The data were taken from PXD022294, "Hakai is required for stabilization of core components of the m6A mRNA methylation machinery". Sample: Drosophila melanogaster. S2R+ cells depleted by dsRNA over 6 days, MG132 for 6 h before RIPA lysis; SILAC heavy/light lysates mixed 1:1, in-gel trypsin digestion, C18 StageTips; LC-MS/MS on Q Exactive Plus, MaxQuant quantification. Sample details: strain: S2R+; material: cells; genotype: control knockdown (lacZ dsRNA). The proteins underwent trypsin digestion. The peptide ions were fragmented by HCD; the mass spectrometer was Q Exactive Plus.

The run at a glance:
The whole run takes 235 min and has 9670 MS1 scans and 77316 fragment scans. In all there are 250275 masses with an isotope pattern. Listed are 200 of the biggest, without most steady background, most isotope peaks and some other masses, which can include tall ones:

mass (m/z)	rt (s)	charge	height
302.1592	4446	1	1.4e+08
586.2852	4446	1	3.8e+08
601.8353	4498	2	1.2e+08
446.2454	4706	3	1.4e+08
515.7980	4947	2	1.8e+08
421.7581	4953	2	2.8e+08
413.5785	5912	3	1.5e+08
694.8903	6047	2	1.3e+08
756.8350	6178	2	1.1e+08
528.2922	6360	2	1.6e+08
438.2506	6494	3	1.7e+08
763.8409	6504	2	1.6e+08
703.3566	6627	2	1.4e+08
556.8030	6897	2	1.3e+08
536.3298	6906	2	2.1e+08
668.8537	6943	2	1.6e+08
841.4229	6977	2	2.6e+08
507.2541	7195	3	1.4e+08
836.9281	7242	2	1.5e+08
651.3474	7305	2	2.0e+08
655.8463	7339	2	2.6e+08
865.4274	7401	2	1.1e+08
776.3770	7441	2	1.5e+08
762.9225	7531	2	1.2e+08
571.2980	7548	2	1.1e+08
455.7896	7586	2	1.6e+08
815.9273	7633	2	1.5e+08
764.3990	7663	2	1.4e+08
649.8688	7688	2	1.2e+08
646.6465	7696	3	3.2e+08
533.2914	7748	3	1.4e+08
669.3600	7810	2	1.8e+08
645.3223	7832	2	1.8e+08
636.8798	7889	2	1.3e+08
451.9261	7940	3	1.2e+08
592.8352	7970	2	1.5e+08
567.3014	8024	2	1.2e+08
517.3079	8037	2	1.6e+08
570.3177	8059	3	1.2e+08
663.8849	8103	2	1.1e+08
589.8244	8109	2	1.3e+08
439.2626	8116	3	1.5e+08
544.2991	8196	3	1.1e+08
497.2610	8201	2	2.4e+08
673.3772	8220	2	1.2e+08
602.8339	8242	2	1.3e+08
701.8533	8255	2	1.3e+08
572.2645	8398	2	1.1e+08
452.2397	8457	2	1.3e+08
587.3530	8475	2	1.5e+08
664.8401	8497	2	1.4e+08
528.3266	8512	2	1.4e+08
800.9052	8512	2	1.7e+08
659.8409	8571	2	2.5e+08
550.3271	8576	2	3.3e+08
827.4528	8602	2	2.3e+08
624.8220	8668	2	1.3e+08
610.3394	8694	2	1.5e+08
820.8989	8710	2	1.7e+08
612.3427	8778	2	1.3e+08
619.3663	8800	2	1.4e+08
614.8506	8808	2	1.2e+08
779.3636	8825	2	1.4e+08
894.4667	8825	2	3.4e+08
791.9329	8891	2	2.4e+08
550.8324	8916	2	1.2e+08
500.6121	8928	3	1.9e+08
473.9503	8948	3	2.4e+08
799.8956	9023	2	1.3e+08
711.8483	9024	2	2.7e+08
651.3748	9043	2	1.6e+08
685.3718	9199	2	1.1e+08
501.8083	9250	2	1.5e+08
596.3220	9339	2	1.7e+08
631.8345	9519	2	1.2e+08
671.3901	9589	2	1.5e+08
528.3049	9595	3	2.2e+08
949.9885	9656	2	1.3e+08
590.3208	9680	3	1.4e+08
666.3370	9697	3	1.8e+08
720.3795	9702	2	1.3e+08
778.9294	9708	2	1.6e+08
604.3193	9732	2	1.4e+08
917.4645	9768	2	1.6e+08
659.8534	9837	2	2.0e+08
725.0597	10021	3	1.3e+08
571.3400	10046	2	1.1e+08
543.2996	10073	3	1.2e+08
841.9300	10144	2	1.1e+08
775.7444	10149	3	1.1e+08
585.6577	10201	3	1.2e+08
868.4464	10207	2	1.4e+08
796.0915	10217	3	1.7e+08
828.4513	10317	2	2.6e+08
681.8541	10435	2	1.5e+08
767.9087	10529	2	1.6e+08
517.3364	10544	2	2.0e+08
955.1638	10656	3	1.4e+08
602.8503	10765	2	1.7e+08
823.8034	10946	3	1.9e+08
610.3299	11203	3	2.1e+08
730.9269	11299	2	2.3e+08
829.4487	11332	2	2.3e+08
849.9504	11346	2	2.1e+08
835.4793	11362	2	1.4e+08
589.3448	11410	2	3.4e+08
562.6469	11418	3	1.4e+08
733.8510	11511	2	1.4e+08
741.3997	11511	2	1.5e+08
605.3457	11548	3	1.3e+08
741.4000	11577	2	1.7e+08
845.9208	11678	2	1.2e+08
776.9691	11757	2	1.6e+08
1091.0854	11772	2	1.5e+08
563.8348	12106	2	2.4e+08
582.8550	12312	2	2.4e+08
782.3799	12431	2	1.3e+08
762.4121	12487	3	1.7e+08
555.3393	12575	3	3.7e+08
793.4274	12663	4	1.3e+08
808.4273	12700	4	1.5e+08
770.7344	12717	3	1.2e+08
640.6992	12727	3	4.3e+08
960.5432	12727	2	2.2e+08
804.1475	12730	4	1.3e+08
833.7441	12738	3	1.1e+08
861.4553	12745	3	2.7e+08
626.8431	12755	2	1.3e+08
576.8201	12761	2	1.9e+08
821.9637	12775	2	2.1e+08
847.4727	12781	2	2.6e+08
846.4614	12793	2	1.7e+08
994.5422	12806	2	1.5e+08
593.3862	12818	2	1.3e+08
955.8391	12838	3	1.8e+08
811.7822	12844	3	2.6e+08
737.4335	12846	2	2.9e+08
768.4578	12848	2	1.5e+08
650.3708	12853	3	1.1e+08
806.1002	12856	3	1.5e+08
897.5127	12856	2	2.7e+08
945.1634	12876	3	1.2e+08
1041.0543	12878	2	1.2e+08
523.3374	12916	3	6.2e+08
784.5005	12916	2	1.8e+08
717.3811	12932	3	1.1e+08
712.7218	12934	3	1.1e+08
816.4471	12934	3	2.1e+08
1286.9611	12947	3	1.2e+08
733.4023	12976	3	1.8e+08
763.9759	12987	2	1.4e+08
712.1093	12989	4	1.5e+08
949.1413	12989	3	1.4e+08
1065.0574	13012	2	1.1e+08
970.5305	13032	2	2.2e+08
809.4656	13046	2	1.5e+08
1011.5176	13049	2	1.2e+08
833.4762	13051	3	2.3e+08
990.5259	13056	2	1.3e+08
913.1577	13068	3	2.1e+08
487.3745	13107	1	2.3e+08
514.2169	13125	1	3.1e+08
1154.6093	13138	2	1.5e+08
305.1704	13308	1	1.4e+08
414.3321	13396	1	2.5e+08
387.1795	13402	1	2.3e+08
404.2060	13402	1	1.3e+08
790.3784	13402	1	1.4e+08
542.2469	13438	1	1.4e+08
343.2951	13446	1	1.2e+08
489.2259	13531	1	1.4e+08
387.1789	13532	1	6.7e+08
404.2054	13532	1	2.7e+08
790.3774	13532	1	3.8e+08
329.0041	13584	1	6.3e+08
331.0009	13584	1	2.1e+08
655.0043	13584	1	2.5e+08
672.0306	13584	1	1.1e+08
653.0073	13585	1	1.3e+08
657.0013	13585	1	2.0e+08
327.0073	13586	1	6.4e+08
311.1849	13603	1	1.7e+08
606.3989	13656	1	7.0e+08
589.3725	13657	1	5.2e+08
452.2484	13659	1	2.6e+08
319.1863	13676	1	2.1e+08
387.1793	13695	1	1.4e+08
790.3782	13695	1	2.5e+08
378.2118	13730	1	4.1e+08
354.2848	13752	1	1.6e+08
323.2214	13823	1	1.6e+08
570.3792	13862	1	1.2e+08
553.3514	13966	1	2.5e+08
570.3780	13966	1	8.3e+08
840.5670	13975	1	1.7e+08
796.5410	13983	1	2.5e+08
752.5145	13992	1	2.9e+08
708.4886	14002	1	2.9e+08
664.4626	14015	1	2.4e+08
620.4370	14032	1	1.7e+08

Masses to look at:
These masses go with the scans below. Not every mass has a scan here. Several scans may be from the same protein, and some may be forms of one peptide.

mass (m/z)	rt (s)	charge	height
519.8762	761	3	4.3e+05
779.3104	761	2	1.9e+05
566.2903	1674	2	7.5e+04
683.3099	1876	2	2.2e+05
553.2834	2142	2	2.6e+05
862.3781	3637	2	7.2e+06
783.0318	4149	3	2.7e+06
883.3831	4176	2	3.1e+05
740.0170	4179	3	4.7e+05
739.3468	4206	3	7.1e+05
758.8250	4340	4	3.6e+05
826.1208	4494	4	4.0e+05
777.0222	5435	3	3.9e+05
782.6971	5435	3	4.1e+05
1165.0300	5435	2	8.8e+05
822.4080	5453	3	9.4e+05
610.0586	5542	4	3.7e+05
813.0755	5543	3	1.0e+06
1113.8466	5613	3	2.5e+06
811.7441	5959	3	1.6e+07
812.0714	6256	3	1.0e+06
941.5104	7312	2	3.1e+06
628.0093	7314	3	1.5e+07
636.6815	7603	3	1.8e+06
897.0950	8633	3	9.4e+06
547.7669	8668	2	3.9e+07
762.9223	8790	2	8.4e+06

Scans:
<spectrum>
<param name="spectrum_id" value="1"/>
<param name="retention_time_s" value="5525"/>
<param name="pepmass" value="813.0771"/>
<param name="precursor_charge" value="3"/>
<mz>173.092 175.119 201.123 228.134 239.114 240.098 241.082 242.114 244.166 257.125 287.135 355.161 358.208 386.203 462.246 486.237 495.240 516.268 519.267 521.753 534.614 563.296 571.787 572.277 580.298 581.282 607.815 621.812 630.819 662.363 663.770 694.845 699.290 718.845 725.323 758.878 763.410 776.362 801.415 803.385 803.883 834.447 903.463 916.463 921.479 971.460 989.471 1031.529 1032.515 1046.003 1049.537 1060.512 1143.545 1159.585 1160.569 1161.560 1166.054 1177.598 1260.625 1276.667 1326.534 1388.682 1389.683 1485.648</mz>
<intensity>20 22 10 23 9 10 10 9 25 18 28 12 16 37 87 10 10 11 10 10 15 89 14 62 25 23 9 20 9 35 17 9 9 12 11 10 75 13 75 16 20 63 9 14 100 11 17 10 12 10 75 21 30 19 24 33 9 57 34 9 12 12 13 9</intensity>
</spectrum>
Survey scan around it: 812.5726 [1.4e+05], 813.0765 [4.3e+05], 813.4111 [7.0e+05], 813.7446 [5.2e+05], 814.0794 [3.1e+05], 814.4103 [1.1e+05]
Assignments:
173.092 b2
175.119 y1
201.123 internal TV
228.134 internal VQ
257.125 internal QQ
287.135 b3
358.208 a4
386.203 b4
462.246 y3
486.237 b10-18^2
495.240 b10^2
516.268 y9-18^2
521.753 b11-18^2
563.296 y4
572.277 b12-18^2
580.298 y10-18^2
581.282 b12^2
621.812 b13-18^2
630.819 b13^2
662.363 y5
694.845 b14^2
758.878 b15^2
763.410 y6
834.447 y7
903.463 y8-18
921.479 y8
971.460 b10-18
989.471 b10
1031.529 y9-18
1032.515 y9-17
1049.537 y9
1060.512 b11
1143.545 b12-18
1159.585 y10-18
1160.569 y10-17
1161.560 b12
1177.598 y10
1260.625 b13
1276.667 y11
1388.682 b14
1389.683 b14 M+1
First choice: TANVKPM(ox)SGSATVQQSATVTPW(kyn)R
Confidence in the match: 0.85
Source protein: Nucleoprotein TPR (Mgtor, A1Z8P9)

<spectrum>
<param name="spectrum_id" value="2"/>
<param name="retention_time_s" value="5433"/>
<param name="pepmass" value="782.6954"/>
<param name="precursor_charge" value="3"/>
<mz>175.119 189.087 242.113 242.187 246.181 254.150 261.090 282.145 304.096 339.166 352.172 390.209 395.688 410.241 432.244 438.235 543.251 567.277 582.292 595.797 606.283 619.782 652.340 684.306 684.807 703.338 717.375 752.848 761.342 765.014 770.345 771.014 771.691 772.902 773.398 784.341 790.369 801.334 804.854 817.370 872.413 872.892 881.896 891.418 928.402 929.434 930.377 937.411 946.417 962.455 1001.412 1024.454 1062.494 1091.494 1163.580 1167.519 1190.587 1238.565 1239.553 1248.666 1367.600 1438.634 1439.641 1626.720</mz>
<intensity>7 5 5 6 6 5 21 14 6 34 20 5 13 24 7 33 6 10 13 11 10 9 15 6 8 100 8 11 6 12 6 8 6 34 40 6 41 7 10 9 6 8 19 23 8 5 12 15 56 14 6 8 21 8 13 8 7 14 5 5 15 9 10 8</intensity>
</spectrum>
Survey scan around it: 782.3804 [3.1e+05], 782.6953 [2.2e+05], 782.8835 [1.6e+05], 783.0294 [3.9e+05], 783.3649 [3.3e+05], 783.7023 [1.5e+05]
Assignments:
175.119 y1
189.087 internal TS
282.145 b3-17
339.166 b4-17
352.172 y6^2
390.209 y3
395.688 y7^2
438.235 b5-17
567.277 b6-17
606.283 y5
619.782 b12-17^2
684.306 b13-17^2
684.807 b13-17^2 M+1
703.338 y6
752.848 y14^2
770.345 b15-17^2
790.369 y7
817.370 y15^2
872.892 y16-18^2
881.896 y16^2
891.418 y8
937.411 y17-18^2
946.417 y17^2
962.455 y9
1024.454 y19^2
1091.494 y10
1167.519 b11-17
1238.565 b12-17
1367.600 b13-17
1438.634 b14-17
1439.641 b14-17 M+1
1626.720 b16-17
First choice: QAVGVEEEGREAEATSPSENTR
Confidence in the match: 0.99
Source protein: Nucleoprotein TPR (Mgtor, A1Z8P9)
Probable co-eluting peptide: MEIKTEDGLDGEVK [z=2] - y2 246.181, b2 261.090, y4 432.244, y7 717.375, y10 1062.494, y11 1190.587

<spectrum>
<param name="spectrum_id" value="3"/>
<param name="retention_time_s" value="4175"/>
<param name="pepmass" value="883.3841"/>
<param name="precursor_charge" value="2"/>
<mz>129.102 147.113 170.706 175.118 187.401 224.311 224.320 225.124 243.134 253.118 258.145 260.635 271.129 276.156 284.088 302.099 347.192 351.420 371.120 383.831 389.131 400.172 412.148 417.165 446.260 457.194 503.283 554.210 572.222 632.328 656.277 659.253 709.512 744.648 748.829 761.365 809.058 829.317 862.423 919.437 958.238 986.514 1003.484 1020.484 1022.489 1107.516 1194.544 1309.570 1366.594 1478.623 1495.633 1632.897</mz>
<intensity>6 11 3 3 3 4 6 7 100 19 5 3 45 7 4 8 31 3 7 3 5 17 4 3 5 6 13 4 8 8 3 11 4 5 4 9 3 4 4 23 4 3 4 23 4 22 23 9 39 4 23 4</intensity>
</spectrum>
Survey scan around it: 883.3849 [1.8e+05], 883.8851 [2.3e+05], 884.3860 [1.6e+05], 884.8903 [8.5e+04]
Assignments:
129.102 y1-18
147.113 y1
243.134 a2
253.118 b2-18
258.145 y2-18
271.129 b2
276.156 y2
284.088 internal EGD-18
302.099 internal EGD
347.192 y3
389.131 internal EGDS
400.172 b3
417.165 internal GTEE
446.260 y4
457.194 b4
503.283 y5
554.210 b5-18
572.222 b5
632.328 y6
659.253 b6
761.365 y7
829.317 b8-18
862.423 y8
919.437 y9
1020.484 y10
1107.516 y11
1194.544 y12
1309.570 y13
1366.594 y14
1478.623 y15-17
1495.633 y15
First choice: (ac)-DIEGDSSTGTEEGVAEK
Confidence in the match: 0.75
Source protein: Nucleoprotein TPR (Mgtor, A1Z8P9), if the peptide is right

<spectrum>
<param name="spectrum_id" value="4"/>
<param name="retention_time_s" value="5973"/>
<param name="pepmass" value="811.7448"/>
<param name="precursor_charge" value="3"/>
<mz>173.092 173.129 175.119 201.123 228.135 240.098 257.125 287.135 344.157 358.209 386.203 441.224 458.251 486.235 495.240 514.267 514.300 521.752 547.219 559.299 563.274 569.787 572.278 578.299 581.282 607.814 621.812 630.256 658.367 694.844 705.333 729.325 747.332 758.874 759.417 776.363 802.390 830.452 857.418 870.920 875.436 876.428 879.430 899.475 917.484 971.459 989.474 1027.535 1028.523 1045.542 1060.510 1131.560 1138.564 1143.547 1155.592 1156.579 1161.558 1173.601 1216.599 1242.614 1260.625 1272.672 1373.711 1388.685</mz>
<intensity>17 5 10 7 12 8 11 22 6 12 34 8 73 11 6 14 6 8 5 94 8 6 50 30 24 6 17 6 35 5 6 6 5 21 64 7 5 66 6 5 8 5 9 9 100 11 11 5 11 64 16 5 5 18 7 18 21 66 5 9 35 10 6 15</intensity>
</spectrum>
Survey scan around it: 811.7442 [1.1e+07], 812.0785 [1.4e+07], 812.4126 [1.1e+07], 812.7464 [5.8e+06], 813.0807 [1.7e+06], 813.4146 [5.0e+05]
Relative to scan 1, the neutral mass is about 4.00 Da lighter. Recurring here: that scan's b11, b12, b12^2, b13, b14, b14^2, b15^2 and y1. Shifted by that mass: scan 1's y3 to 458.251, y4 to 559.299, y5 to 658.367, y6 to 759.417, y7 to 830.452.
Assignments:
173.092 b2
173.129 internal TV-28
175.119 y1
201.123 internal TV
228.135 internal VQ
257.125 internal QQ
287.135 b3
344.157 internal QQS
358.209 a4
386.203 b4
441.224 y3-17
458.251 y3
486.235 b10-18^2
495.240 b10^2
514.267 y9-18^2
514.300 b5
521.752 b11-18^2
547.219 internal PM(ox)SGSA
559.299 y4
572.278 b12-18^2
578.299 y10-18^2
581.282 b12^2
621.812 b13-18^2
658.367 y5
694.844 b14^2
758.874 b15^2
759.417 y6
802.390 b16^2
830.452 y7
879.430 b18-18^2
899.475 y8-18
917.484 y8
971.459 b10-18
989.474 b10
1027.535 y9-18
1028.523 y9-17
1045.542 y9
1060.510 b11
1143.547 b12-18
1155.592 y10-18
1156.579 y10-17
1161.558 b12
1173.601 y10
1242.614 b13-18
1260.625 b13
1272.672 y11
1373.711 y12
1388.685 b14
First choice: TANVKPM(ox)SGSATVQQSATVTPWR
Confidence in the match: 0.99
Source protein: Nucleoprotein TPR (Mgtor, A1Z8P9)

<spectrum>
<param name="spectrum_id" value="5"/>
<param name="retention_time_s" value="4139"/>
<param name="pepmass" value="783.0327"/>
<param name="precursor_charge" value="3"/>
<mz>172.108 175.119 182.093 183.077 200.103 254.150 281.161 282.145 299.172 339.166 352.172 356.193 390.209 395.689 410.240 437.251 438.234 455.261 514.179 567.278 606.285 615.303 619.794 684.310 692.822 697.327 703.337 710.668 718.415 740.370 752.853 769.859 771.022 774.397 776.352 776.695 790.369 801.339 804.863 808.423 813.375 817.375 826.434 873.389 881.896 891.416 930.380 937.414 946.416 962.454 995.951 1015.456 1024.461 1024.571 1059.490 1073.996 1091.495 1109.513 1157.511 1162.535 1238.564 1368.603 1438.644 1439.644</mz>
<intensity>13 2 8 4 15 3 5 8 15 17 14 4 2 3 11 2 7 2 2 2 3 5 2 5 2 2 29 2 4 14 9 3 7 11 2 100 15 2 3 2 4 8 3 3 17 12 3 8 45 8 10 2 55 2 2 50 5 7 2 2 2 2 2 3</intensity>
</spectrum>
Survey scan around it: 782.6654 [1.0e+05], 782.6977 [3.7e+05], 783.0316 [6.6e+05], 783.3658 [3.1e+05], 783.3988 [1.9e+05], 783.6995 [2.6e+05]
Assignments:
172.108 a2
175.119 y1
182.093 b2-18
183.077 b2-17
200.103 b2
281.161 b3-18
282.145 b3-17
299.172 b3
339.166 b4-17
352.172 y6^2
356.193 b4
390.209 y3
395.689 y7^2
437.251 b5-18
438.234 b5-17
455.261 b5
567.278 b6-17
606.285 y5
684.310 b13-17^2
692.822 b13^2
703.337 y6
752.853 y14^2
769.859 b15-18^2
776.695 precursor-18^3
790.369 y7
813.375 b16-18^2
817.375 y15^2
881.896 y16^2
891.416 y8
937.414 y17-18^2
946.416 y17^2
962.454 y9
995.951 y18^2
1015.456 y19-18^2
1024.461 y19^2
1073.996 y20^2
1091.495 y10
1109.513 y21^2
1162.535 y11
1238.564 b12-17
1438.644 b14-17
1439.644 b14-17 M+1
First choice: QAVGVEEEGREAEATSPSENTR via the M+1 peak
Confidence in the match: 0.99
Source protein: Nucleoprotein TPR (Mgtor, A1Z8P9)

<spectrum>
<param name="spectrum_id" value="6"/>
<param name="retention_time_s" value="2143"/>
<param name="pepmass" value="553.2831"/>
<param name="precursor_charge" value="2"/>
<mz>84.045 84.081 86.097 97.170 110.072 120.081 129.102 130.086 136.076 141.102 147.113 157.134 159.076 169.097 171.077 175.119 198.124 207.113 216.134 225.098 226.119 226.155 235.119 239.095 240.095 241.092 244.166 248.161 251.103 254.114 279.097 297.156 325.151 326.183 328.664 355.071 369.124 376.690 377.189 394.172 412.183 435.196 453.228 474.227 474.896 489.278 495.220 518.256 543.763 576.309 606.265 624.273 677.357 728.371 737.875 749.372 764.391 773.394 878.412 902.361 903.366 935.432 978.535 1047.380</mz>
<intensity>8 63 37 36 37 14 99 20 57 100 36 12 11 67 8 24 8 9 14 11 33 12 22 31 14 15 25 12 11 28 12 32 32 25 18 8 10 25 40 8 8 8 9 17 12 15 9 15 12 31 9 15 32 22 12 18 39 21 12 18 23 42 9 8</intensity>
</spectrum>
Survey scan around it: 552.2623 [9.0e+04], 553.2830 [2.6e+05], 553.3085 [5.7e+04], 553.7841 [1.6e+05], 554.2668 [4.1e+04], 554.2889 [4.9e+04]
Assignments:
84.045 Q-17 immonium
175.119 y1
254.114 b3-17
325.151 b4-17
412.183 b5-17
489.278 y5
576.309 y6
677.357 y7
764.391 y8
First choice: QAAASTSTAAAR
Confidence in the match: 0.90
Source protein: Nucleoprotein TPR (Mgtor, A1Z8P9)

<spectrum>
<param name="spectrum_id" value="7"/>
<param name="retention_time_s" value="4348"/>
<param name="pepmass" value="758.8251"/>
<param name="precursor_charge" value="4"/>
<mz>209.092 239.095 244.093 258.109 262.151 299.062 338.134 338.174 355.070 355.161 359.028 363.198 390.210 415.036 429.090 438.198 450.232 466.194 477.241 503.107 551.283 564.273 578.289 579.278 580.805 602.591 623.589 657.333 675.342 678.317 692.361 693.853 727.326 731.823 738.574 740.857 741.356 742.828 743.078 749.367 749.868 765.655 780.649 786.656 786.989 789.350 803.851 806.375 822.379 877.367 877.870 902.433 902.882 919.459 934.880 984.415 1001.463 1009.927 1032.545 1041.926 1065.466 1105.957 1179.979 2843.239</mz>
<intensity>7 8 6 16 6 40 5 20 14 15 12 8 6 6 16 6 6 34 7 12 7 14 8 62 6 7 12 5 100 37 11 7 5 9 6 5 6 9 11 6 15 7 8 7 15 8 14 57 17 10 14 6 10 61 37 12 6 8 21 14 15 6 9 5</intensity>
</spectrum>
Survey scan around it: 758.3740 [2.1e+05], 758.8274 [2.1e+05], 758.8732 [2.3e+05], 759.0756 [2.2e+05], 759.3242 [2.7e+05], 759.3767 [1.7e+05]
Assignments:
338.174 y6^2
390.210 y3
477.241 y4
578.289 y5
623.589 b19^3
657.333 y6-18
675.342 y6
742.828 precursor-64^4
743.078 precursor-64^4 M+1
786.656 b23^3
786.989 b23^3 M+1
822.379 y7
877.367 b18^2
877.870 b18^2 M+1
934.880 b19^2
984.415 b20^2
1001.463 y9-64
1041.926 b21^2
1065.466 y9
1105.957 b22^2
First choice: GPM(diox)HSGELSAGHIGDSGMDVDQM(ox)PTSSQR
Confidence in the match: 0.20
Could also be: GPMHSGELSAGHIGDSGM(diox)DVDQM(ox)PTSSQR 0.15
Positional isomers that this scan does not fully resolve.
Source protein: Nucleoprotein TPR (Mgtor, A1Z8P9), if the peptide is right

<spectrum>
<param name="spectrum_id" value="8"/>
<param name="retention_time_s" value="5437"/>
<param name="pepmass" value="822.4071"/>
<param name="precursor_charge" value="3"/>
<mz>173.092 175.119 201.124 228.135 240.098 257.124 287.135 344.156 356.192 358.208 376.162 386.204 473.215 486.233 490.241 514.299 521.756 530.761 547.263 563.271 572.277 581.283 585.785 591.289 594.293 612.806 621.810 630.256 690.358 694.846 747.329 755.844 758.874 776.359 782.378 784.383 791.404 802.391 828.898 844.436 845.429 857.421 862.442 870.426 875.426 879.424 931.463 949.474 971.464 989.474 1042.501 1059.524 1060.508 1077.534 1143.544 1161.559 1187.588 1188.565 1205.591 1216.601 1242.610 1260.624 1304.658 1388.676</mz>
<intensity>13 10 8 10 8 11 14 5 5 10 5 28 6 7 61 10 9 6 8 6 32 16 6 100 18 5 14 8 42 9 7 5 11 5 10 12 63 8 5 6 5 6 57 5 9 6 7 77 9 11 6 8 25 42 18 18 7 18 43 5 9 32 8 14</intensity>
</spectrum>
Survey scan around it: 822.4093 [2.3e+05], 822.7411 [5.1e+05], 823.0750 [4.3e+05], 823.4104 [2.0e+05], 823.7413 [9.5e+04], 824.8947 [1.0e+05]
Against scan 4, the neutral mass is about 31.99 Da heavier. The peaks in common include that scan's b12, b12^2, b13, b14, b14^2, b15^2, b16^2 and y1. Moved by the same mass: that scan's y3 to 490.241, y4 to 591.289, y5 to 690.358, y6 to 791.404, y7 to 862.442.
Assignments:
173.092 b2
175.119 y1
201.124 internal TV
228.135 internal VQ
257.124 internal QQ
287.135 b3
344.156 internal QQS
356.192 internal VQQ
358.208 a4
376.162 y2-17
386.204 b4
473.215 y3-17
486.233 b10-18^2
490.241 y3
514.299 b5
521.756 b11-18^2
530.761 b11^2
572.277 b12-18^2
581.283 b12^2
591.289 y4
594.293 y10-18^2
621.810 b13-18^2
690.358 y5
694.846 b14^2
758.874 b15^2
791.404 y6
802.391 b16^2
828.898 b17-18^2
844.436 y7-18
862.442 y7
879.424 b18-18^2
931.463 y8-18
949.474 y8
971.464 b10-18
989.474 b10
1042.501 b11-18
1059.524 y9-18
1060.508 b11
1077.534 y9
1143.544 b12-18
1161.559 b12
1187.588 y10-18
1188.565 y10-17
1205.591 y10
1242.610 b13-18
1260.624 b13
1304.658 y11
1388.676 b14
First choice: TANVKPM(ox)SGSATVQQSATVTPW(diox)R
Confidence in the match: 0.90
Source protein: Nucleoprotein TPR (Mgtor, A1Z8P9)

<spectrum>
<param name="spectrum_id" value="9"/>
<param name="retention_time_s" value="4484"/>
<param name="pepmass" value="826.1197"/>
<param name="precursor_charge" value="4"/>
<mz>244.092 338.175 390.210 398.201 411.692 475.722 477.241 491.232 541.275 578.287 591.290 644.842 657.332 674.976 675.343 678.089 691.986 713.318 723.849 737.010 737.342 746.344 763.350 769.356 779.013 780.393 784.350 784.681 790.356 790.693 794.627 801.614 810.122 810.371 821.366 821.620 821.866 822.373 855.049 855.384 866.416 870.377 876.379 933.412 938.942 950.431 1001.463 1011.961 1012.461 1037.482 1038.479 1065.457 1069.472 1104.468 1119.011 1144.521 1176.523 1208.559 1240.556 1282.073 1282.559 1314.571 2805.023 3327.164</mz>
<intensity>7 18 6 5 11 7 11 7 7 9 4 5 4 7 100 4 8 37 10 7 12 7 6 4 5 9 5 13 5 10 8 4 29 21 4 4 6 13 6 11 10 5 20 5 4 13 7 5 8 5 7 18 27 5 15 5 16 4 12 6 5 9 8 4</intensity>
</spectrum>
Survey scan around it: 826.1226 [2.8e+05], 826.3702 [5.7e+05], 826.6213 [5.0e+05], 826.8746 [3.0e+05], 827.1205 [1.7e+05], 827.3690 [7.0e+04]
Assignments:
244.092 internal DQ
338.175 y6^2
390.210 y3
411.692 y7^2
475.722 y8^2
477.241 y4
578.287 y5
657.332 y6-18
674.976 b20^3
675.343 y6
713.318 b21^3
746.344 b22^3
784.681 b23^3
810.122 precursor-64^4
810.371 precursor-64^4 M+1
821.620 precursor-18^4
821.866 precursor-17^4
822.373 y7
876.379 b25^3
933.412 y8-17
950.431 y8
1001.463 y9-64
1011.961 b20^2
1012.461 b20^2 M+1
1065.457 y9
1069.472 b21^2
1119.011 b22^2
1176.523 b23^2
1240.556 b24^2
First choice: LRGPM(diox)HSGELSAGHIGDSGMDVDQM(ox)PTSSQR
Confidence in the match: 0.20
Could also be: LRGPMHSGELSAGHIGDSGM(diox)DVDQM(ox)PTSSQR 0.15
Positional isomers that this scan does not fully resolve.
Source protein: Nucleoprotein TPR (Mgtor, A1Z8P9), if the peptide is right

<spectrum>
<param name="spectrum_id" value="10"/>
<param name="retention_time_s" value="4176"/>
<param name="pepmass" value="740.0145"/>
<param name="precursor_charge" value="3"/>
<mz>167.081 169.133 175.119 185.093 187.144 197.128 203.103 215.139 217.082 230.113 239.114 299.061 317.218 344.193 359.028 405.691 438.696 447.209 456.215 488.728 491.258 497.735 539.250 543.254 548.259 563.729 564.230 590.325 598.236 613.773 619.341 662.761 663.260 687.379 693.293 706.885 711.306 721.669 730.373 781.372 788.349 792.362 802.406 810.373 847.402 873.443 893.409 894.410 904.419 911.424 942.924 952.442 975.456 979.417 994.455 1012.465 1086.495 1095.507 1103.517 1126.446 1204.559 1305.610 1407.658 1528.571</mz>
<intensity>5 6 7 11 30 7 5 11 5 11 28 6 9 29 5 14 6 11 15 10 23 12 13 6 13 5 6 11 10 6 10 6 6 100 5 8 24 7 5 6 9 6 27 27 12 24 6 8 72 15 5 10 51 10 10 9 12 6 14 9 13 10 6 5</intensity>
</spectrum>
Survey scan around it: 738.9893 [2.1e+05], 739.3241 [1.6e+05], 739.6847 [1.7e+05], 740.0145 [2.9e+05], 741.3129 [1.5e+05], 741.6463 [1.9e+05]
Assignments:
167.081 internal PS-18
185.093 internal PS
203.103 internal TT
230.113 internal TQ
239.114 b2
317.218 y3
405.691 b8^2
447.209 b9-18^2
456.215 b9^2
497.735 b10-18^2
543.254 y10-18^2
548.259 b11-18^2
619.341 y6
693.293 b7-18
711.306 b7
792.362 b8-18
810.373 b8
847.402 y7
893.409 b9-18
894.410 b9-18 M+1
904.419 y8
911.424 b9
975.456 y9
994.455 b10-18
1012.465 b10
1086.495 y10-17
1095.507 b11-18
1103.517 y10
1204.559 y11
1305.610 y12
First choice: HTPSSSNVTTTQAGC(nem)SSQGIK via the M+2 peak
Confidence in the match: 0.99
Source protein: Nucleoprotein TPR (Mgtor, A1Z8P9)

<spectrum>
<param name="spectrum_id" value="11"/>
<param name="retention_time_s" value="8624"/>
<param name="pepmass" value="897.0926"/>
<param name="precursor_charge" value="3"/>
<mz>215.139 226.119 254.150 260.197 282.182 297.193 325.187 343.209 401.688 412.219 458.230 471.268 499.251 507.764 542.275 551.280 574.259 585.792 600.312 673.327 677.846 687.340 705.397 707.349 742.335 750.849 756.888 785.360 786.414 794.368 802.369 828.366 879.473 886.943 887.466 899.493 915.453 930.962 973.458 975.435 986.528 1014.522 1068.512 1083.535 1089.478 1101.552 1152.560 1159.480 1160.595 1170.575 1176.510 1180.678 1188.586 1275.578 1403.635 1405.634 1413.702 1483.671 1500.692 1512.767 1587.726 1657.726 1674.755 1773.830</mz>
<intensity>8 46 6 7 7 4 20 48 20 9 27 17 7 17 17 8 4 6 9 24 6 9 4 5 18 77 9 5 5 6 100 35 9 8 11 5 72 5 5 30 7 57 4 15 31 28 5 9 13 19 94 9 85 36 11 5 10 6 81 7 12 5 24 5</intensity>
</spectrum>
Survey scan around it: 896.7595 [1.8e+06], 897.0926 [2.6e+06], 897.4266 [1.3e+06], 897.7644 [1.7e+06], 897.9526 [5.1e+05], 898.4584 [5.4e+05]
Assignments:
226.119 internal PQ
325.187 internal PQV
343.209 y3
401.688 b7^2
412.219 internal SPQV
458.230 b8^2
471.268 y4
499.251 b9-17^2
507.764 b9^2
542.275 b10-18^2
551.280 b10^2
574.259 b5
585.792 b11-18^2
600.312 y5
673.327 b6
707.349 b13^2
742.335 y12-17^2
750.849 y12^2
756.888 b14^2
785.360 y13-18^2
794.368 y13^2
802.369 b7
828.366 y6
915.453 b8
930.962 b17^2
975.435 y7
986.528 a9
1014.522 b9
1083.535 b10-18
1089.478 y8
1101.552 b10
1159.480 y9-17
1160.595 a11
1170.575 b11-18
1176.510 y9
1188.586 b11
1275.578 y10
1403.635 y11
1413.702 b13
1483.671 y12-17
1500.692 y12
1512.767 b14
1587.726 y13
1657.726 y14-17
1674.755 y14
1773.830 y15
First choice: RNESSVEIVSSPQVSNFC(nem)EQPAR via the M+1 peak
Confidence in the match: 0.99
Source protein: Nucleoprotein TPR (Mgtor, A1Z8P9)

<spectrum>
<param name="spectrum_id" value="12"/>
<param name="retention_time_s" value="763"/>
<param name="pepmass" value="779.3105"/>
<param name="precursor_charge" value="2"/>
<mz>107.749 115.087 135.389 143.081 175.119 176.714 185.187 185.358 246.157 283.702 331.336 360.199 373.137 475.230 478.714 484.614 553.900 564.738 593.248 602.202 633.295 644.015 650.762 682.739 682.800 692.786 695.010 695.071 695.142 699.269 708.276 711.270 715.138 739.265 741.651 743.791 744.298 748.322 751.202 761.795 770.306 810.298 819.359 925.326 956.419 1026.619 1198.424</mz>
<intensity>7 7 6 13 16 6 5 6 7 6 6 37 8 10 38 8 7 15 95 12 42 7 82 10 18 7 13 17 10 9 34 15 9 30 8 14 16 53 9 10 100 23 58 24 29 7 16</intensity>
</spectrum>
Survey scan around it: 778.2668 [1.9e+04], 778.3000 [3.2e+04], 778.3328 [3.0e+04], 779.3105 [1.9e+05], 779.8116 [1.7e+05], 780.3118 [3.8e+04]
Assignments:
115.087 a2
143.081 b2
175.119 y1
246.157 y2
360.199 y3
373.137 b4
475.230 y4
478.714 y9^2
564.738 y11^2
593.248 y12^2
602.202 b7
633.295 y6
650.762 y13^2
699.269 y14-18^2
708.276 y14^2
711.270 a8
739.265 b8
743.791 y15^2
744.298 y15^2 M+1
748.322 y7
770.306 precursor-18^2
810.298 b9
819.359 y8
925.326 b10
956.419 y9
1198.424 b13
First choice: AADDGGDHADGTDNAR
Confidence in the match: 0.99
Source protein: Nucleoprotein TPR (Mgtor, A1Z8P9)

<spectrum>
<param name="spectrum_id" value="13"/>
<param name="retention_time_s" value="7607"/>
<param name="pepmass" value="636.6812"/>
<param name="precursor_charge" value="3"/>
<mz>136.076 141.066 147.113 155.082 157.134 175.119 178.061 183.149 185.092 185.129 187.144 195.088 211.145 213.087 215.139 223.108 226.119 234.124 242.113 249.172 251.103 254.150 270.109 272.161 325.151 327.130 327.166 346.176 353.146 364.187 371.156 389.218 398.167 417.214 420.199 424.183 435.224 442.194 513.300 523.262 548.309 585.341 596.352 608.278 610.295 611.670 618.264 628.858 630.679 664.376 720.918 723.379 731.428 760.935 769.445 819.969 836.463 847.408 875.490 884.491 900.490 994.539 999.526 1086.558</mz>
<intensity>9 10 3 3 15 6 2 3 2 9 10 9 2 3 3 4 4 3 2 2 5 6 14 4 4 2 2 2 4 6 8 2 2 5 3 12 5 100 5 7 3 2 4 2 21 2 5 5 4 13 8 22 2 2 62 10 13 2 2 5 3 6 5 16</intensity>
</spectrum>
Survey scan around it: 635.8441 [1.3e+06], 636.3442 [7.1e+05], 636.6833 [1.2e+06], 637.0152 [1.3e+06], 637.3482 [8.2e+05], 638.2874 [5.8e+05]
Assignments:
141.066 b2
175.119 y1
242.113 a3
254.150 internal LAS-18
270.109 b3
272.161 internal LAS
353.146 b4-18
371.156 b4
585.341 y10^2
628.858 y11^2
630.679 precursor-18^3
664.376 y12^2
720.918 y13^2
760.935 y14-17^2
769.445 y14^2
819.969 y15^2
875.490 y16-18^2
884.491 y16^2
900.490 y8
First choice: (+26)-GGETPLASIRPISVQNSR
Confidence in the match: 0.80
Source protein: Nucleoprotein TPR (Mgtor, A1Z8P9), if the peptide is right

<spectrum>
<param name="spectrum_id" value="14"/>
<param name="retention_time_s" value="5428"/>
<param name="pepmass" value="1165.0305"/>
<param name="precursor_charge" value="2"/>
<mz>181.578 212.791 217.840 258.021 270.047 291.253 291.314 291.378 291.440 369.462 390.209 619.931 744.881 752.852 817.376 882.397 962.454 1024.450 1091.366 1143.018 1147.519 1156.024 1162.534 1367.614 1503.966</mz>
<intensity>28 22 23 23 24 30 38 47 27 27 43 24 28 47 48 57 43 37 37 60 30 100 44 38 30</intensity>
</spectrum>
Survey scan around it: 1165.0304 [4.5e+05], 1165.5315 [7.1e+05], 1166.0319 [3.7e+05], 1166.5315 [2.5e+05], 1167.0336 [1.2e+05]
Against scan 2, the neutral mass is about 17.02 Da lighter. Shared peaks include scan 2's y3, y9, y14^2, y15^2 and y19^2.
Assignments:
390.209 y3
752.852 y14^2
817.376 y15^2
962.454 y9
1024.450 y19^2
1156.024 precursor-18^2
1162.534 y11
1367.614 b13
First choice: (pyro)-QAVGVEEEGREAEATSPSENTR
Confidence in the match: 0.90
Source protein: Nucleoprotein TPR (Mgtor, A1Z8P9)

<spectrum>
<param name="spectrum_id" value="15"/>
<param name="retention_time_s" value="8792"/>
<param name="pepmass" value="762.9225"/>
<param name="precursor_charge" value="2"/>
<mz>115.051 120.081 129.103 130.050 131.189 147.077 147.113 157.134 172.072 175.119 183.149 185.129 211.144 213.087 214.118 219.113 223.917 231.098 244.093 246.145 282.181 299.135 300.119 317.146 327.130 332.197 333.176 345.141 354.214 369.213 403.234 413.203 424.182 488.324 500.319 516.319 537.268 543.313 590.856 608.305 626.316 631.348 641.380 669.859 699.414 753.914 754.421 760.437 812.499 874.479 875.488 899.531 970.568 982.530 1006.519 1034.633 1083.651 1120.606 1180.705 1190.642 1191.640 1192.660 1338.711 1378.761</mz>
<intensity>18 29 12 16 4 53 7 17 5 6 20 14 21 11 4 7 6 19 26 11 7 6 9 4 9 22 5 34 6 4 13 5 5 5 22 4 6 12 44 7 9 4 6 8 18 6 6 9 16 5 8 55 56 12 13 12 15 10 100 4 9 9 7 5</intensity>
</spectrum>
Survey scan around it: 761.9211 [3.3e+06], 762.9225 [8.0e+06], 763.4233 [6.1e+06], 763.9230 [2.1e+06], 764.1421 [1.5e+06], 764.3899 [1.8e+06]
Assignments:
115.051 b2
130.050 y1-17
147.077 y1
157.134 internal LA-28
183.149 internal PL-28
185.129 internal LA
211.144 internal PL
213.087 internal ET-18
231.098 internal ET
244.093 b3
246.145 y2
282.181 internal PLA
317.146 a4
327.130 b4-18
333.176 y3
345.141 b4
369.213 internal PLAS
424.182 b5-18
537.268 b6-18
543.313 y5
590.856 y11^2
608.305 b7-18
626.316 b7
631.348 b13-18^2
641.380 y12^2
699.414 y6
753.914 precursor-18^2
754.421 precursor-18^2 M+1
812.499 y7
899.531 y8
970.568 y9
982.530 b10
1083.651 y10
1180.705 y11
1192.660 b12
1378.761 b14
First choice: GGETPLASIRPISVQ
Confidence in the match: 0.99
Source protein: Nucleoprotein TPR (Mgtor, A1Z8P9)

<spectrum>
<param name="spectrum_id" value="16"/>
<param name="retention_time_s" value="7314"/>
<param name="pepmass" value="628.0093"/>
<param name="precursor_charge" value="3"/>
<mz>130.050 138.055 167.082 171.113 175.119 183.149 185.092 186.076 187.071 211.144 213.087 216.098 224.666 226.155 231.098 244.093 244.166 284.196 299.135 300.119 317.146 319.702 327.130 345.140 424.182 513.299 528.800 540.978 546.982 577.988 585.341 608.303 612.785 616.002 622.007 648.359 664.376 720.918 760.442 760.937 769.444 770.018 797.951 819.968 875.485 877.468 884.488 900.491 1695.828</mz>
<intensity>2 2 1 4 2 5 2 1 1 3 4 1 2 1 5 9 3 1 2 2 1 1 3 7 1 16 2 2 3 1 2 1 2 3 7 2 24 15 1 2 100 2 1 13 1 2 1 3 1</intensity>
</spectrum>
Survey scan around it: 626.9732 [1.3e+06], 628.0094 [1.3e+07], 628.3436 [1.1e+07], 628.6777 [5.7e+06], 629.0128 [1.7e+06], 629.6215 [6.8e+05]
Relative to scan 15, this peptide measures about 357.18 Da heavier. Shared peaks include that scan's b3 and b4. Shifted by that mass, divided by the ion's charge: scan 15's y5 to 900.491 (y8 here), y11^2 to 769.444 (y14^2 here), y12^2 to 819.968 (y15^2 here).
Assignments:
175.119 y1
183.149 internal PL-28
187.071 internal GE
211.144 internal PL
213.087 internal ET-18
216.098 a3
231.098 internal ET
244.093 b3
317.146 a4
327.130 b4-18
345.140 b4
424.182 b5-18
528.800 y9^2
546.982 y15^3
585.341 y10^2
608.303 b7-18
622.007 precursor-18^3
664.376 y12^2
720.918 y13^2
760.442 y14-18^2
760.937 y14-17^2
769.444 y14^2
819.968 y15^2
875.485 y16-18^2
884.488 y16^2
900.491 y8
First choice: GGETPLASIRPISVQNSR
Confidence in the match: 0.99
Source protein: Nucleoprotein TPR (Mgtor, A1Z8P9)

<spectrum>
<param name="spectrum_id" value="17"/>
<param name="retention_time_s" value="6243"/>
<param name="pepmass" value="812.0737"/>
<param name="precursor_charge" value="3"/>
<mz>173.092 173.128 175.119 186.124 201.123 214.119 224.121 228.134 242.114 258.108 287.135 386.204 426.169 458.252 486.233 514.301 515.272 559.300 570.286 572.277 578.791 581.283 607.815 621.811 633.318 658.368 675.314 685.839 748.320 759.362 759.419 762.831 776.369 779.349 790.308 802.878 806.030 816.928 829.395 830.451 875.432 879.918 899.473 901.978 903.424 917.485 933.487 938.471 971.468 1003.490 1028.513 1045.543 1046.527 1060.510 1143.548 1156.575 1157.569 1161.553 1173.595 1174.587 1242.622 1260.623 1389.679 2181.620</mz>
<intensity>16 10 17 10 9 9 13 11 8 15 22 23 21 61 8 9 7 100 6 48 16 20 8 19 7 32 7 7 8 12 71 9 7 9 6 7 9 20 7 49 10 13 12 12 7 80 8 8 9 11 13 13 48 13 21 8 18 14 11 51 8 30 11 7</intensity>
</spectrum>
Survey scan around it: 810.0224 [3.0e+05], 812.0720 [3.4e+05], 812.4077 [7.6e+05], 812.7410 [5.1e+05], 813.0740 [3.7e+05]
Compared with scan 4, the neutral mass is about 0.99 Da heavier. Recurring here: scan 4's y1, y3, y4, y5, y6, y7, y8 and y9. Moved by the same mass, divided by the ion's charge: scan 4's b14 to 1389.679, b15^2 to 759.362, b16^2 to 802.878, y10 to 1174.587.
Assignments:
173.092 b2
173.128 internal TV-28
175.119 y1
186.124 internal NV-28
201.123 internal TV
214.119 internal NV
258.108 internal Q(deam)Q
287.135 b3
386.204 b4
458.252 y3
486.233 b10-18^2
514.301 b5
559.300 y4
572.277 b12-18^2
578.791 y10-18^2
581.283 b12^2
621.811 b13-18^2
658.368 y5
759.362 b15^2
759.419 y6
802.878 b16^2
829.395 b17-18^2
830.451 y7
879.918 b18-18^2
899.473 y8-18
903.424 y17-18^2
917.485 y8
971.468 b10-18
1028.513 y9-17
1045.543 y9
1060.510 b11
1143.548 b12-18
1156.575 y10-18
1157.569 y10-17
1161.553 b12
1174.587 y10
1242.622 b13-18
1260.623 b13
1389.679 b14
First choice: TANVKPM(ox)SGSATVQ(deam)QSATVTPWR
Confidence in the match: 0.60
Could also be: TANVKPM(ox)SGSATVQQ(deam)SATVTPWR 0.35
Positional isomers that this scan does not fully resolve.
Source protein: Nucleoprotein TPR (Mgtor, A1Z8P9)

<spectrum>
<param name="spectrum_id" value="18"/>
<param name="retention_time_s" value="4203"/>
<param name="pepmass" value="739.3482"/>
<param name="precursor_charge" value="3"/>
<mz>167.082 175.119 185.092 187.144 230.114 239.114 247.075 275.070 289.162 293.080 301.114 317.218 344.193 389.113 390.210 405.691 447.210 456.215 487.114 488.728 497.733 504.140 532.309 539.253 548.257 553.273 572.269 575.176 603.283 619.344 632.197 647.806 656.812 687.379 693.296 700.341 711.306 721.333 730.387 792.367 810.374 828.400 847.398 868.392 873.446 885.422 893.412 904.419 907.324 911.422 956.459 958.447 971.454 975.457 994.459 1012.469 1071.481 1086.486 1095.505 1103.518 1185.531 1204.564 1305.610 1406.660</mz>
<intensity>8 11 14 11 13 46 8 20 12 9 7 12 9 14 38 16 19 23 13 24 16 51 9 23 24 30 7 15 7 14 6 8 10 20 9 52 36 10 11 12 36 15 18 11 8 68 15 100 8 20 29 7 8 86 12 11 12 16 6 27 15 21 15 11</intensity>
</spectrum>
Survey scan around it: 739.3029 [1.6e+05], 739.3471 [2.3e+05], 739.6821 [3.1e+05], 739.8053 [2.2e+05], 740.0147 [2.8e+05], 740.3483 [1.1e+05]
Assignments:
167.082 internal PS-18
185.092 internal PS
230.114 internal TQ
239.114 b2
317.218 y3
405.691 b8^2
447.210 b9-18^2
456.215 b9^2
497.733 b10-18^2
532.309 y5
548.257 b11-18^2
572.269 internal PSSSNV
619.344 y6
647.806 b13-18^2
656.812 b13^2
693.296 b7-18
711.306 b7
792.367 b8-18
810.374 b8
847.398 y7
893.412 b9-18
904.419 y8
911.422 b9
975.457 y9
994.459 b10-18
1012.469 b10
1086.486 y10-17
1095.505 b11-18
1103.518 y10
1204.564 y11
1305.610 y12
1406.660 y13
First choice: HTPSSSNVTTTQAGC(nem)SSQGIK
Confidence in the match: 0.99
Source protein: Nucleoprotein TPR (Mgtor, A1Z8P9)

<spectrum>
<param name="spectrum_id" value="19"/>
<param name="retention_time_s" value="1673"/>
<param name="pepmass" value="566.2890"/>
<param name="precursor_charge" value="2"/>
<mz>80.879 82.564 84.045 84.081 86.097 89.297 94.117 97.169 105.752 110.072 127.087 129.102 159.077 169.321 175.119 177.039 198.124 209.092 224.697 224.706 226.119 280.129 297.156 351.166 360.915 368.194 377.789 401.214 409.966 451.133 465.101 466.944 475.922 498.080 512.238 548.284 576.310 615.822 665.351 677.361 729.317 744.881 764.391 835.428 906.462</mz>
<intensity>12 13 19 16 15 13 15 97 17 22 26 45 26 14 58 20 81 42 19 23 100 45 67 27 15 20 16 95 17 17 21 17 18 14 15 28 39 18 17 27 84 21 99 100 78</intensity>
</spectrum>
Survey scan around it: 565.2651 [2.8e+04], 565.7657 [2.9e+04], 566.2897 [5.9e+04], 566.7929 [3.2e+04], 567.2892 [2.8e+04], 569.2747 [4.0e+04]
Relative to scan 6, this peptide measures about 26.01 Da heavier. The peaks in common include that scan's y1, y6, y7 and y8.
Assignments:
84.045 Q-17 immonium
127.087 a1
159.077 internal AS
175.119 y1
198.124 a2
209.092 b2-17
226.119 b2
280.129 b3-17
297.156 b3
351.166 b4-17
368.194 b4
576.310 y6
677.361 y7
764.391 y8
835.428 y9
906.462 y10
First choice: (+26)-QAAASTSTAAAR
Confidence in the match: 0.65
Source protein: Nucleoprotein TPR (Mgtor, A1Z8P9), if the peptide is right

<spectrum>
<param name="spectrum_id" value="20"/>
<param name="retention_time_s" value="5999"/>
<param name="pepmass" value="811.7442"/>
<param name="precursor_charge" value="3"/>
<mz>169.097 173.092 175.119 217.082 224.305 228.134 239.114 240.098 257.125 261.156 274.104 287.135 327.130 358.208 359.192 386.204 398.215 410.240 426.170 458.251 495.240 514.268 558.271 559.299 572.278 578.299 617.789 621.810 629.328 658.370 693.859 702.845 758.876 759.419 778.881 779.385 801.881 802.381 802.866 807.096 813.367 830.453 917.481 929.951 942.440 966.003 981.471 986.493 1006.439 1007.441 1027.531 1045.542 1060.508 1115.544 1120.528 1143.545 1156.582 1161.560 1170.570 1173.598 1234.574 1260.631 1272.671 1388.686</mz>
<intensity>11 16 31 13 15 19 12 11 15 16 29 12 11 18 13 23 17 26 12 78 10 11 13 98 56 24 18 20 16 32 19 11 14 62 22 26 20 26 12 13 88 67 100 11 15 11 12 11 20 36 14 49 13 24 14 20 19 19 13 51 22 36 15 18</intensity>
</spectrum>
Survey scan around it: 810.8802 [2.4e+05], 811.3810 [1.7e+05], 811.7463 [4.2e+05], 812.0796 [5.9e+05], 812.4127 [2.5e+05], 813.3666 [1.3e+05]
The same precursor as scan 4 and at about the same time. Recurring here: scan 4's y4, y5, y6, y7, y8, y9, y10 and y11.
Assignments:
173.092 b2
175.119 y1
228.134 internal VQ
257.125 internal QQ
287.135 b3
358.208 a4
359.192 internal SATV
386.204 b4
458.251 y3
495.240 b10^2
514.268 y9-18^2
559.299 y4
572.278 b12-18^2
578.299 y10-18^2
621.810 b13-18^2
658.370 y5
758.876 b15^2
759.419 y6
830.453 y7
917.481 y8
1027.531 y9-18
1045.542 y9
1060.508 b11
1143.545 b12-18
1156.582 y10-17
1161.560 b12
1173.598 y10
1260.631 b13
1272.671 y11
1388.686 b14
First choice: TANVKPM(ox)SGSATVQQSATVTPWR
Confidence in the match: 0.99
Source protein: Nucleoprotein TPR (Mgtor, A1Z8P9)

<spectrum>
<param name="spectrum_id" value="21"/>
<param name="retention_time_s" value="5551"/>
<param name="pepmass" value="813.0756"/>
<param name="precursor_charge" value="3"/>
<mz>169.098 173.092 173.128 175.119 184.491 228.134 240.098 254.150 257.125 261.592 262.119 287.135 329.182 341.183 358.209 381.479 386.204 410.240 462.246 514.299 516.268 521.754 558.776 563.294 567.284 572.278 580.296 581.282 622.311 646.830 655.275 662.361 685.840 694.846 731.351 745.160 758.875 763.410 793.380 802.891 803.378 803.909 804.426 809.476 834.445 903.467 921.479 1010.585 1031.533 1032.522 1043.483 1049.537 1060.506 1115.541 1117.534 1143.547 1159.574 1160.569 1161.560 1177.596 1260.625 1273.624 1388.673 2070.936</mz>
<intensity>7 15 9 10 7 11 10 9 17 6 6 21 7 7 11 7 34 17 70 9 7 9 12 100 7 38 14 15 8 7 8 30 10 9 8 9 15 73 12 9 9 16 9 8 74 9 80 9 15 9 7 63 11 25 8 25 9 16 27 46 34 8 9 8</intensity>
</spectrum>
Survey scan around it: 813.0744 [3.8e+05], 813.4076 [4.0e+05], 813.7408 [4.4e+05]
The same precursor as scan 1 and at about the same time. Recurring here: that scan's y3, y4, y5, y6, y7, y8, y9 and y10.
Assignments:
173.092 b2
175.119 y1
228.134 internal VQ
257.125 internal QQ
287.135 b3
329.182 internal TVQ
358.209 a4
386.204 b4
462.246 y3
514.299 b5
516.268 y9-18^2
521.754 b11-18^2
563.294 y4
572.278 b12-18^2
580.296 y10-18^2
581.282 b12^2
662.361 y5
685.840 b14-18^2
694.846 b14^2
758.875 b15^2
763.410 y6
793.380 b16-18^2
834.445 y7
903.467 y8-18
921.479 y8
1031.533 y9-18
1043.483 b11-17
1049.537 y9
1060.506 b11
1143.547 b12-18
1160.569 y10-17
1161.560 b12
1177.596 y10
1260.625 b13
1388.673 b14
First choice: TANVKPM(ox)SGSATVQQSATVTPW(kyn)R
Confidence in the match: 0.85
Source protein: Nucleoprotein TPR (Mgtor, A1Z8P9)

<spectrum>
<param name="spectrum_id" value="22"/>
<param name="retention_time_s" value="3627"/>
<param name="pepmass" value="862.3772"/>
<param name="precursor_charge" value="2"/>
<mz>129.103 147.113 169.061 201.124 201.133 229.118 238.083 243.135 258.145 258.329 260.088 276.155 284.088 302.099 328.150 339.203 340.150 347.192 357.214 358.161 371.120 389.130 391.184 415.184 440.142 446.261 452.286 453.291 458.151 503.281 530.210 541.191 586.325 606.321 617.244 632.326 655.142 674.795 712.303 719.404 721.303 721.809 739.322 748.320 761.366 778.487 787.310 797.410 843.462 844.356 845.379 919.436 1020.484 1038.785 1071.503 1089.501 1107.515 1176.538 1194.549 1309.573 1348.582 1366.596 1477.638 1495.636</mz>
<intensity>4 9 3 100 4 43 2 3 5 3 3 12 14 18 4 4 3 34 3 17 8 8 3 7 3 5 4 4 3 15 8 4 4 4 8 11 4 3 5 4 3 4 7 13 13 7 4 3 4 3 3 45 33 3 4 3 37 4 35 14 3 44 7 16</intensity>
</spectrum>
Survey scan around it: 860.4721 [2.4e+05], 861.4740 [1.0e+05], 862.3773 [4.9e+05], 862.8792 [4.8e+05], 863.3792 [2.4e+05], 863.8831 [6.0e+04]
Assignments:
129.103 y1-18
147.113 y1
201.124 a2
229.118 b2
243.135 internal IE
258.145 y2-18
260.088 internal GDS
276.155 y2
284.088 internal EGD-18
302.099 internal EGD
340.150 b3-18
347.192 y3
358.161 b3
389.130 internal EGDS
415.184 b4
446.261 y4
503.281 y5
530.210 b5
617.244 b6
632.326 y6
674.795 y14-18^2
739.322 y15-18^2
748.320 y15^2
761.366 y7
787.310 b8-18
919.436 y9
1020.484 y10
1089.501 y11-18
1107.515 y11
1176.538 y12-18
1194.549 y12
1309.573 y13
1348.582 y14-18
1366.596 y14
1477.638 y15-18
1495.636 y15
First choice: DIEGDSSTGTEEGVAEK
Confidence in the match: 0.99
Source protein: Nucleoprotein TPR (Mgtor, A1Z8P9)

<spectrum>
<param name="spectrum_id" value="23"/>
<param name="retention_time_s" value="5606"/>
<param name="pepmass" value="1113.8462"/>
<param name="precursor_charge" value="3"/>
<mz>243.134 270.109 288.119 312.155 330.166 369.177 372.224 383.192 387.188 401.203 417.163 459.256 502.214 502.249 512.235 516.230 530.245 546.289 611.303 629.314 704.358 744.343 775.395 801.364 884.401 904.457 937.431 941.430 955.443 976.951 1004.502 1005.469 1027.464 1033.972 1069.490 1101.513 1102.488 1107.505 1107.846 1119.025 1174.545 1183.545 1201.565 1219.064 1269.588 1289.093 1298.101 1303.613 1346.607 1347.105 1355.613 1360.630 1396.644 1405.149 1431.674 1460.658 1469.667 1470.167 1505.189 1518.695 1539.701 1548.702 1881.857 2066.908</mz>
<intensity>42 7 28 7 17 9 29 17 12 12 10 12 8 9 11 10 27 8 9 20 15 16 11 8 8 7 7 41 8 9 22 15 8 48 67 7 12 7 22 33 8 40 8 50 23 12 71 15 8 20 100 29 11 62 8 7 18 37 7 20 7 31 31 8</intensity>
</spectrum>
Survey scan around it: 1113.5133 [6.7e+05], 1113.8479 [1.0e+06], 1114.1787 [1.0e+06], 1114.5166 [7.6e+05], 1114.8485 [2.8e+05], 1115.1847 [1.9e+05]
Assignments:
243.134 b2
270.109 internal ESA-18
288.119 internal ESA
312.155 b3-18
330.166 b3
372.224 y3
383.192 b4-18
387.188 internal SAEV
401.203 b4
417.163 internal ESAE
459.256 y4
502.249 a5
512.235 b5-18
530.245 b5
546.289 y5
611.303 b6-18
629.314 b6
704.358 y7
744.343 b7
775.395 y8
801.364 b8
884.401 b9-18
941.430 y20^2
955.443 b10-18
976.951 y21^2
1004.502 y11
1005.469 y22^2
1033.972 y23^2
1069.490 y24^2
1101.513 y12-18
1102.488 b11
1107.505 precursor-18^3
1107.846 precursor-17^3
1119.025 y25^2
1174.545 y26-18^2
1183.545 y26^2
1201.565 b12
1219.064 y27^2
1269.588 y28^2
1289.093 y29-18^2
1298.101 y29^2
1303.613 y14
1346.607 y30-18^2
1347.105 y30-17^2
1355.613 y30^2
1360.630 y15
1396.644 y31-17^2
1405.149 y31^2
1431.674 y16
1460.658 y32-18^2
1469.667 y32^2
1470.167 y32^2 M+1
1505.189 y33^2
1518.695 y17
1539.701 y34-18^2
1548.702 y34^2
1881.857 y20
First choice: LESAEVDGTAEVAGGAPHESAGPSDTGAASASSPQK via the M+1 peak
Confidence in the match: 0.99
Source protein: Nucleoprotein TPR (Mgtor, A1Z8P9)

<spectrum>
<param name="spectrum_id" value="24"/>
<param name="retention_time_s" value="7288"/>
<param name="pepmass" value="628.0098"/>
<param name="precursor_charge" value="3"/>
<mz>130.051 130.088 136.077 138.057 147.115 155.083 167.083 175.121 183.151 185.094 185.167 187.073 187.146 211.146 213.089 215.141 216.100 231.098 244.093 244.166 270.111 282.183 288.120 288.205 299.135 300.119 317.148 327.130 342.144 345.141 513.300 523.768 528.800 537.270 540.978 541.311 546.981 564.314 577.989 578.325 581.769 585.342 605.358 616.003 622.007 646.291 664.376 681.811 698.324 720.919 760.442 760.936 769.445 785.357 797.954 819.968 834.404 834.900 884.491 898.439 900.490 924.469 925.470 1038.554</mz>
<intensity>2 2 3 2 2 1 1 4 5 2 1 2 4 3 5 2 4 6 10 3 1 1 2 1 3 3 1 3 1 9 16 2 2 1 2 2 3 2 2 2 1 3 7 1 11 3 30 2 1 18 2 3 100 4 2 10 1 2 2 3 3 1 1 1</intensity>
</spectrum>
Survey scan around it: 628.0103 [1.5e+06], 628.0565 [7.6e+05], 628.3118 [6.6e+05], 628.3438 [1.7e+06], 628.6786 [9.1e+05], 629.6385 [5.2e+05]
Same precursor as scan 16 and at about the same time. Shared peaks include scan 16's y9^2, y10^2, y12^2, y13^2, y14^2, y15^2, y15^3 and y16^2.
Assignments:
175.121 y1
183.151 internal PL-28
187.073 internal GE
211.146 internal PL
213.089 internal ET-18
216.100 a3
231.098 internal ET
244.093 b3
270.111 internal GET-18
282.183 internal PLA
288.120 internal GET
317.148 a4
327.130 b4-18
345.141 b4
528.800 y9^2
537.270 b6-18
546.981 y15^3
585.342 y10^2
622.007 precursor-18^3
664.376 y12^2
720.919 y13^2
760.442 y14-18^2
760.936 y14-17^2
769.445 y14^2
819.968 y15^2
884.491 y16^2
900.490 y8
First choice: GGETPLASIRPISVQNSR
Confidence in the match: 0.99
Source protein: Nucleoprotein TPR (Mgtor, A1Z8P9)

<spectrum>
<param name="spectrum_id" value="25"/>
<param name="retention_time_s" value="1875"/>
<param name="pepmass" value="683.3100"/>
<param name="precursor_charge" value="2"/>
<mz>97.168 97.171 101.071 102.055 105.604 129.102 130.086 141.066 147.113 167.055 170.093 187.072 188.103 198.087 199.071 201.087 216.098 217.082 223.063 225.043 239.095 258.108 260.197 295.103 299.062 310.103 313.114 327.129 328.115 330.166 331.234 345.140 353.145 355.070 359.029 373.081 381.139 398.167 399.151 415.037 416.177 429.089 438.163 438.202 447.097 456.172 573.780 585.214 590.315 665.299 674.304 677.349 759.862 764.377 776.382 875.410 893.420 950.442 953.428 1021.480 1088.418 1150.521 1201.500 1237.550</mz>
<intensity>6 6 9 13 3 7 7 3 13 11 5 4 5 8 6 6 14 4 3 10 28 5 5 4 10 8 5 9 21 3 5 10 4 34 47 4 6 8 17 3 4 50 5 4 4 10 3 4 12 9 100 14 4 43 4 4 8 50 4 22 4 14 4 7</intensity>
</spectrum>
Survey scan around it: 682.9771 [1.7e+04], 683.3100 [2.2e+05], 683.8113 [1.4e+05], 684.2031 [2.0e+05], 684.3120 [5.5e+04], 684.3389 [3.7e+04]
Assignments:
101.071 a1
102.055 E immonium
129.102 y1-18
130.086 y1-17
147.113 y1
187.072 internal GE
188.103 a2
198.087 b2-18
199.071 b2-17
201.087 internal EA
216.098 b2
217.082 internal SE
258.108 internal EAG
260.197 y2
327.129 b3-18
328.115 b3-17
331.234 y3
345.140 b3
398.167 b4-18
399.151 b4-17
416.177 b4
456.172 b5-17
585.214 b6-17
590.315 y6
674.304 precursor-18^2
677.349 y7
764.377 y8
875.410 y9-18
893.420 y9
950.442 y10
1021.480 y11
1088.418 b12-18
1150.521 y12
1201.500 b13-18
1237.550 y13
First choice: QSEAGESSGSDALK
Confidence in the match: 0.99
Source protein: Nucleoprotein TPR (Mgtor, A1Z8P9)

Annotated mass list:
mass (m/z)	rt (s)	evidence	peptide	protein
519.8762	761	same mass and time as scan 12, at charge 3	AADDGGDHADGTDNAR	Mgtor
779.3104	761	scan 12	AADDGGDHADGTDNAR	Mgtor
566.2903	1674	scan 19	(+26)-QAAASTSTAAAR (uncertain)	Mgtor, if the peptide is right
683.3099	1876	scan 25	QSEAGESSGSDALK	Mgtor
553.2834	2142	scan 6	QAAASTSTAAAR	Mgtor
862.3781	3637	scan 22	DIEGDSSTGTEEGVAEK	Mgtor
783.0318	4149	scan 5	QAVGVEEEGREAEATSPSENTR via the M+1 peak	Mgtor
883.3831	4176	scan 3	(ac)-DIEGDSSTGTEEGVAEK (uncertain)	Mgtor, if the peptide is right
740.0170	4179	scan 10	HTPSSSNVTTTQAGC(nem)SSQGIK via the M+2 peak	Mgtor
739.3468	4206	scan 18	HTPSSSNVTTTQAGC(nem)SSQGIK	Mgtor
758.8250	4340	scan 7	GPM(diox)HSGELSAGHIGDSGMDVDQM(ox)PTSSQR (only a guess)	Mgtor, if the peptide is right
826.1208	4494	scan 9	LRGPM(diox)HSGELSAGHIGDSGMDVDQM(ox)PTSSQR (only a guess)	Mgtor, if the peptide is right
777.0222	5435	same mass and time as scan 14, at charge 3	(pyro)-QAVGVEEEGREAEATSPSENTR	Mgtor
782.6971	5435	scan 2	QAVGVEEEGREAEATSPSENTR	Mgtor
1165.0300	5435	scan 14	(pyro)-QAVGVEEEGREAEATSPSENTR	Mgtor
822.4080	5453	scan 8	TANVKPM(ox)SGSATVQQSATVTPW(diox)R	Mgtor
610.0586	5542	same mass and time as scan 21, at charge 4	TANVKPM(ox)SGSATVQQSATVTPW(kyn)R	Mgtor
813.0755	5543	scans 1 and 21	TANVKPM(ox)SGSATVQQSATVTPW(kyn)R	Mgtor
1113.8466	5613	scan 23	LESAEVDGTAEVAGGAPHESAGPSDTGAASASSPQK via the M+1 peak	Mgtor
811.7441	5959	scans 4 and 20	TANVKPM(ox)SGSATVQQSATVTPWR	Mgtor
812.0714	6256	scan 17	TANVKPM(ox)SGSATVQ(deam)QSATVTPWR (site uncertain)	Mgtor
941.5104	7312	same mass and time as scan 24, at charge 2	GGETPLASIRPISVQNSR	Mgtor
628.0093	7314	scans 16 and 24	GGETPLASIRPISVQNSR	Mgtor
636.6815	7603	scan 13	(+26)-GGETPLASIRPISVQNSR (uncertain)	Mgtor, if the peptide is right
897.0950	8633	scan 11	RNESSVEIVSSPQVSNFC(nem)EQPAR via the M+1 peak	Mgtor
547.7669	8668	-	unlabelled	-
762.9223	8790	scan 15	GGETPLASIRPISVQ	Mgtor

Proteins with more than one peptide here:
- Scans 1, 2, 4, 5, 6, 8, 10, 11, 12, 14, 15, 16, 17, 18, 20, 21, 22, 23, 24 and 25: 11 peptides of Nucleoprotein TPR (Mgtor, A1Z8P9). These scans cover residues 1649-1689, 1873-1893, 1897-1913, 2081-2181 and 2246-2267 of its 2346 residues. Scans 3, 7, 9, 13 and 19 may belong here too.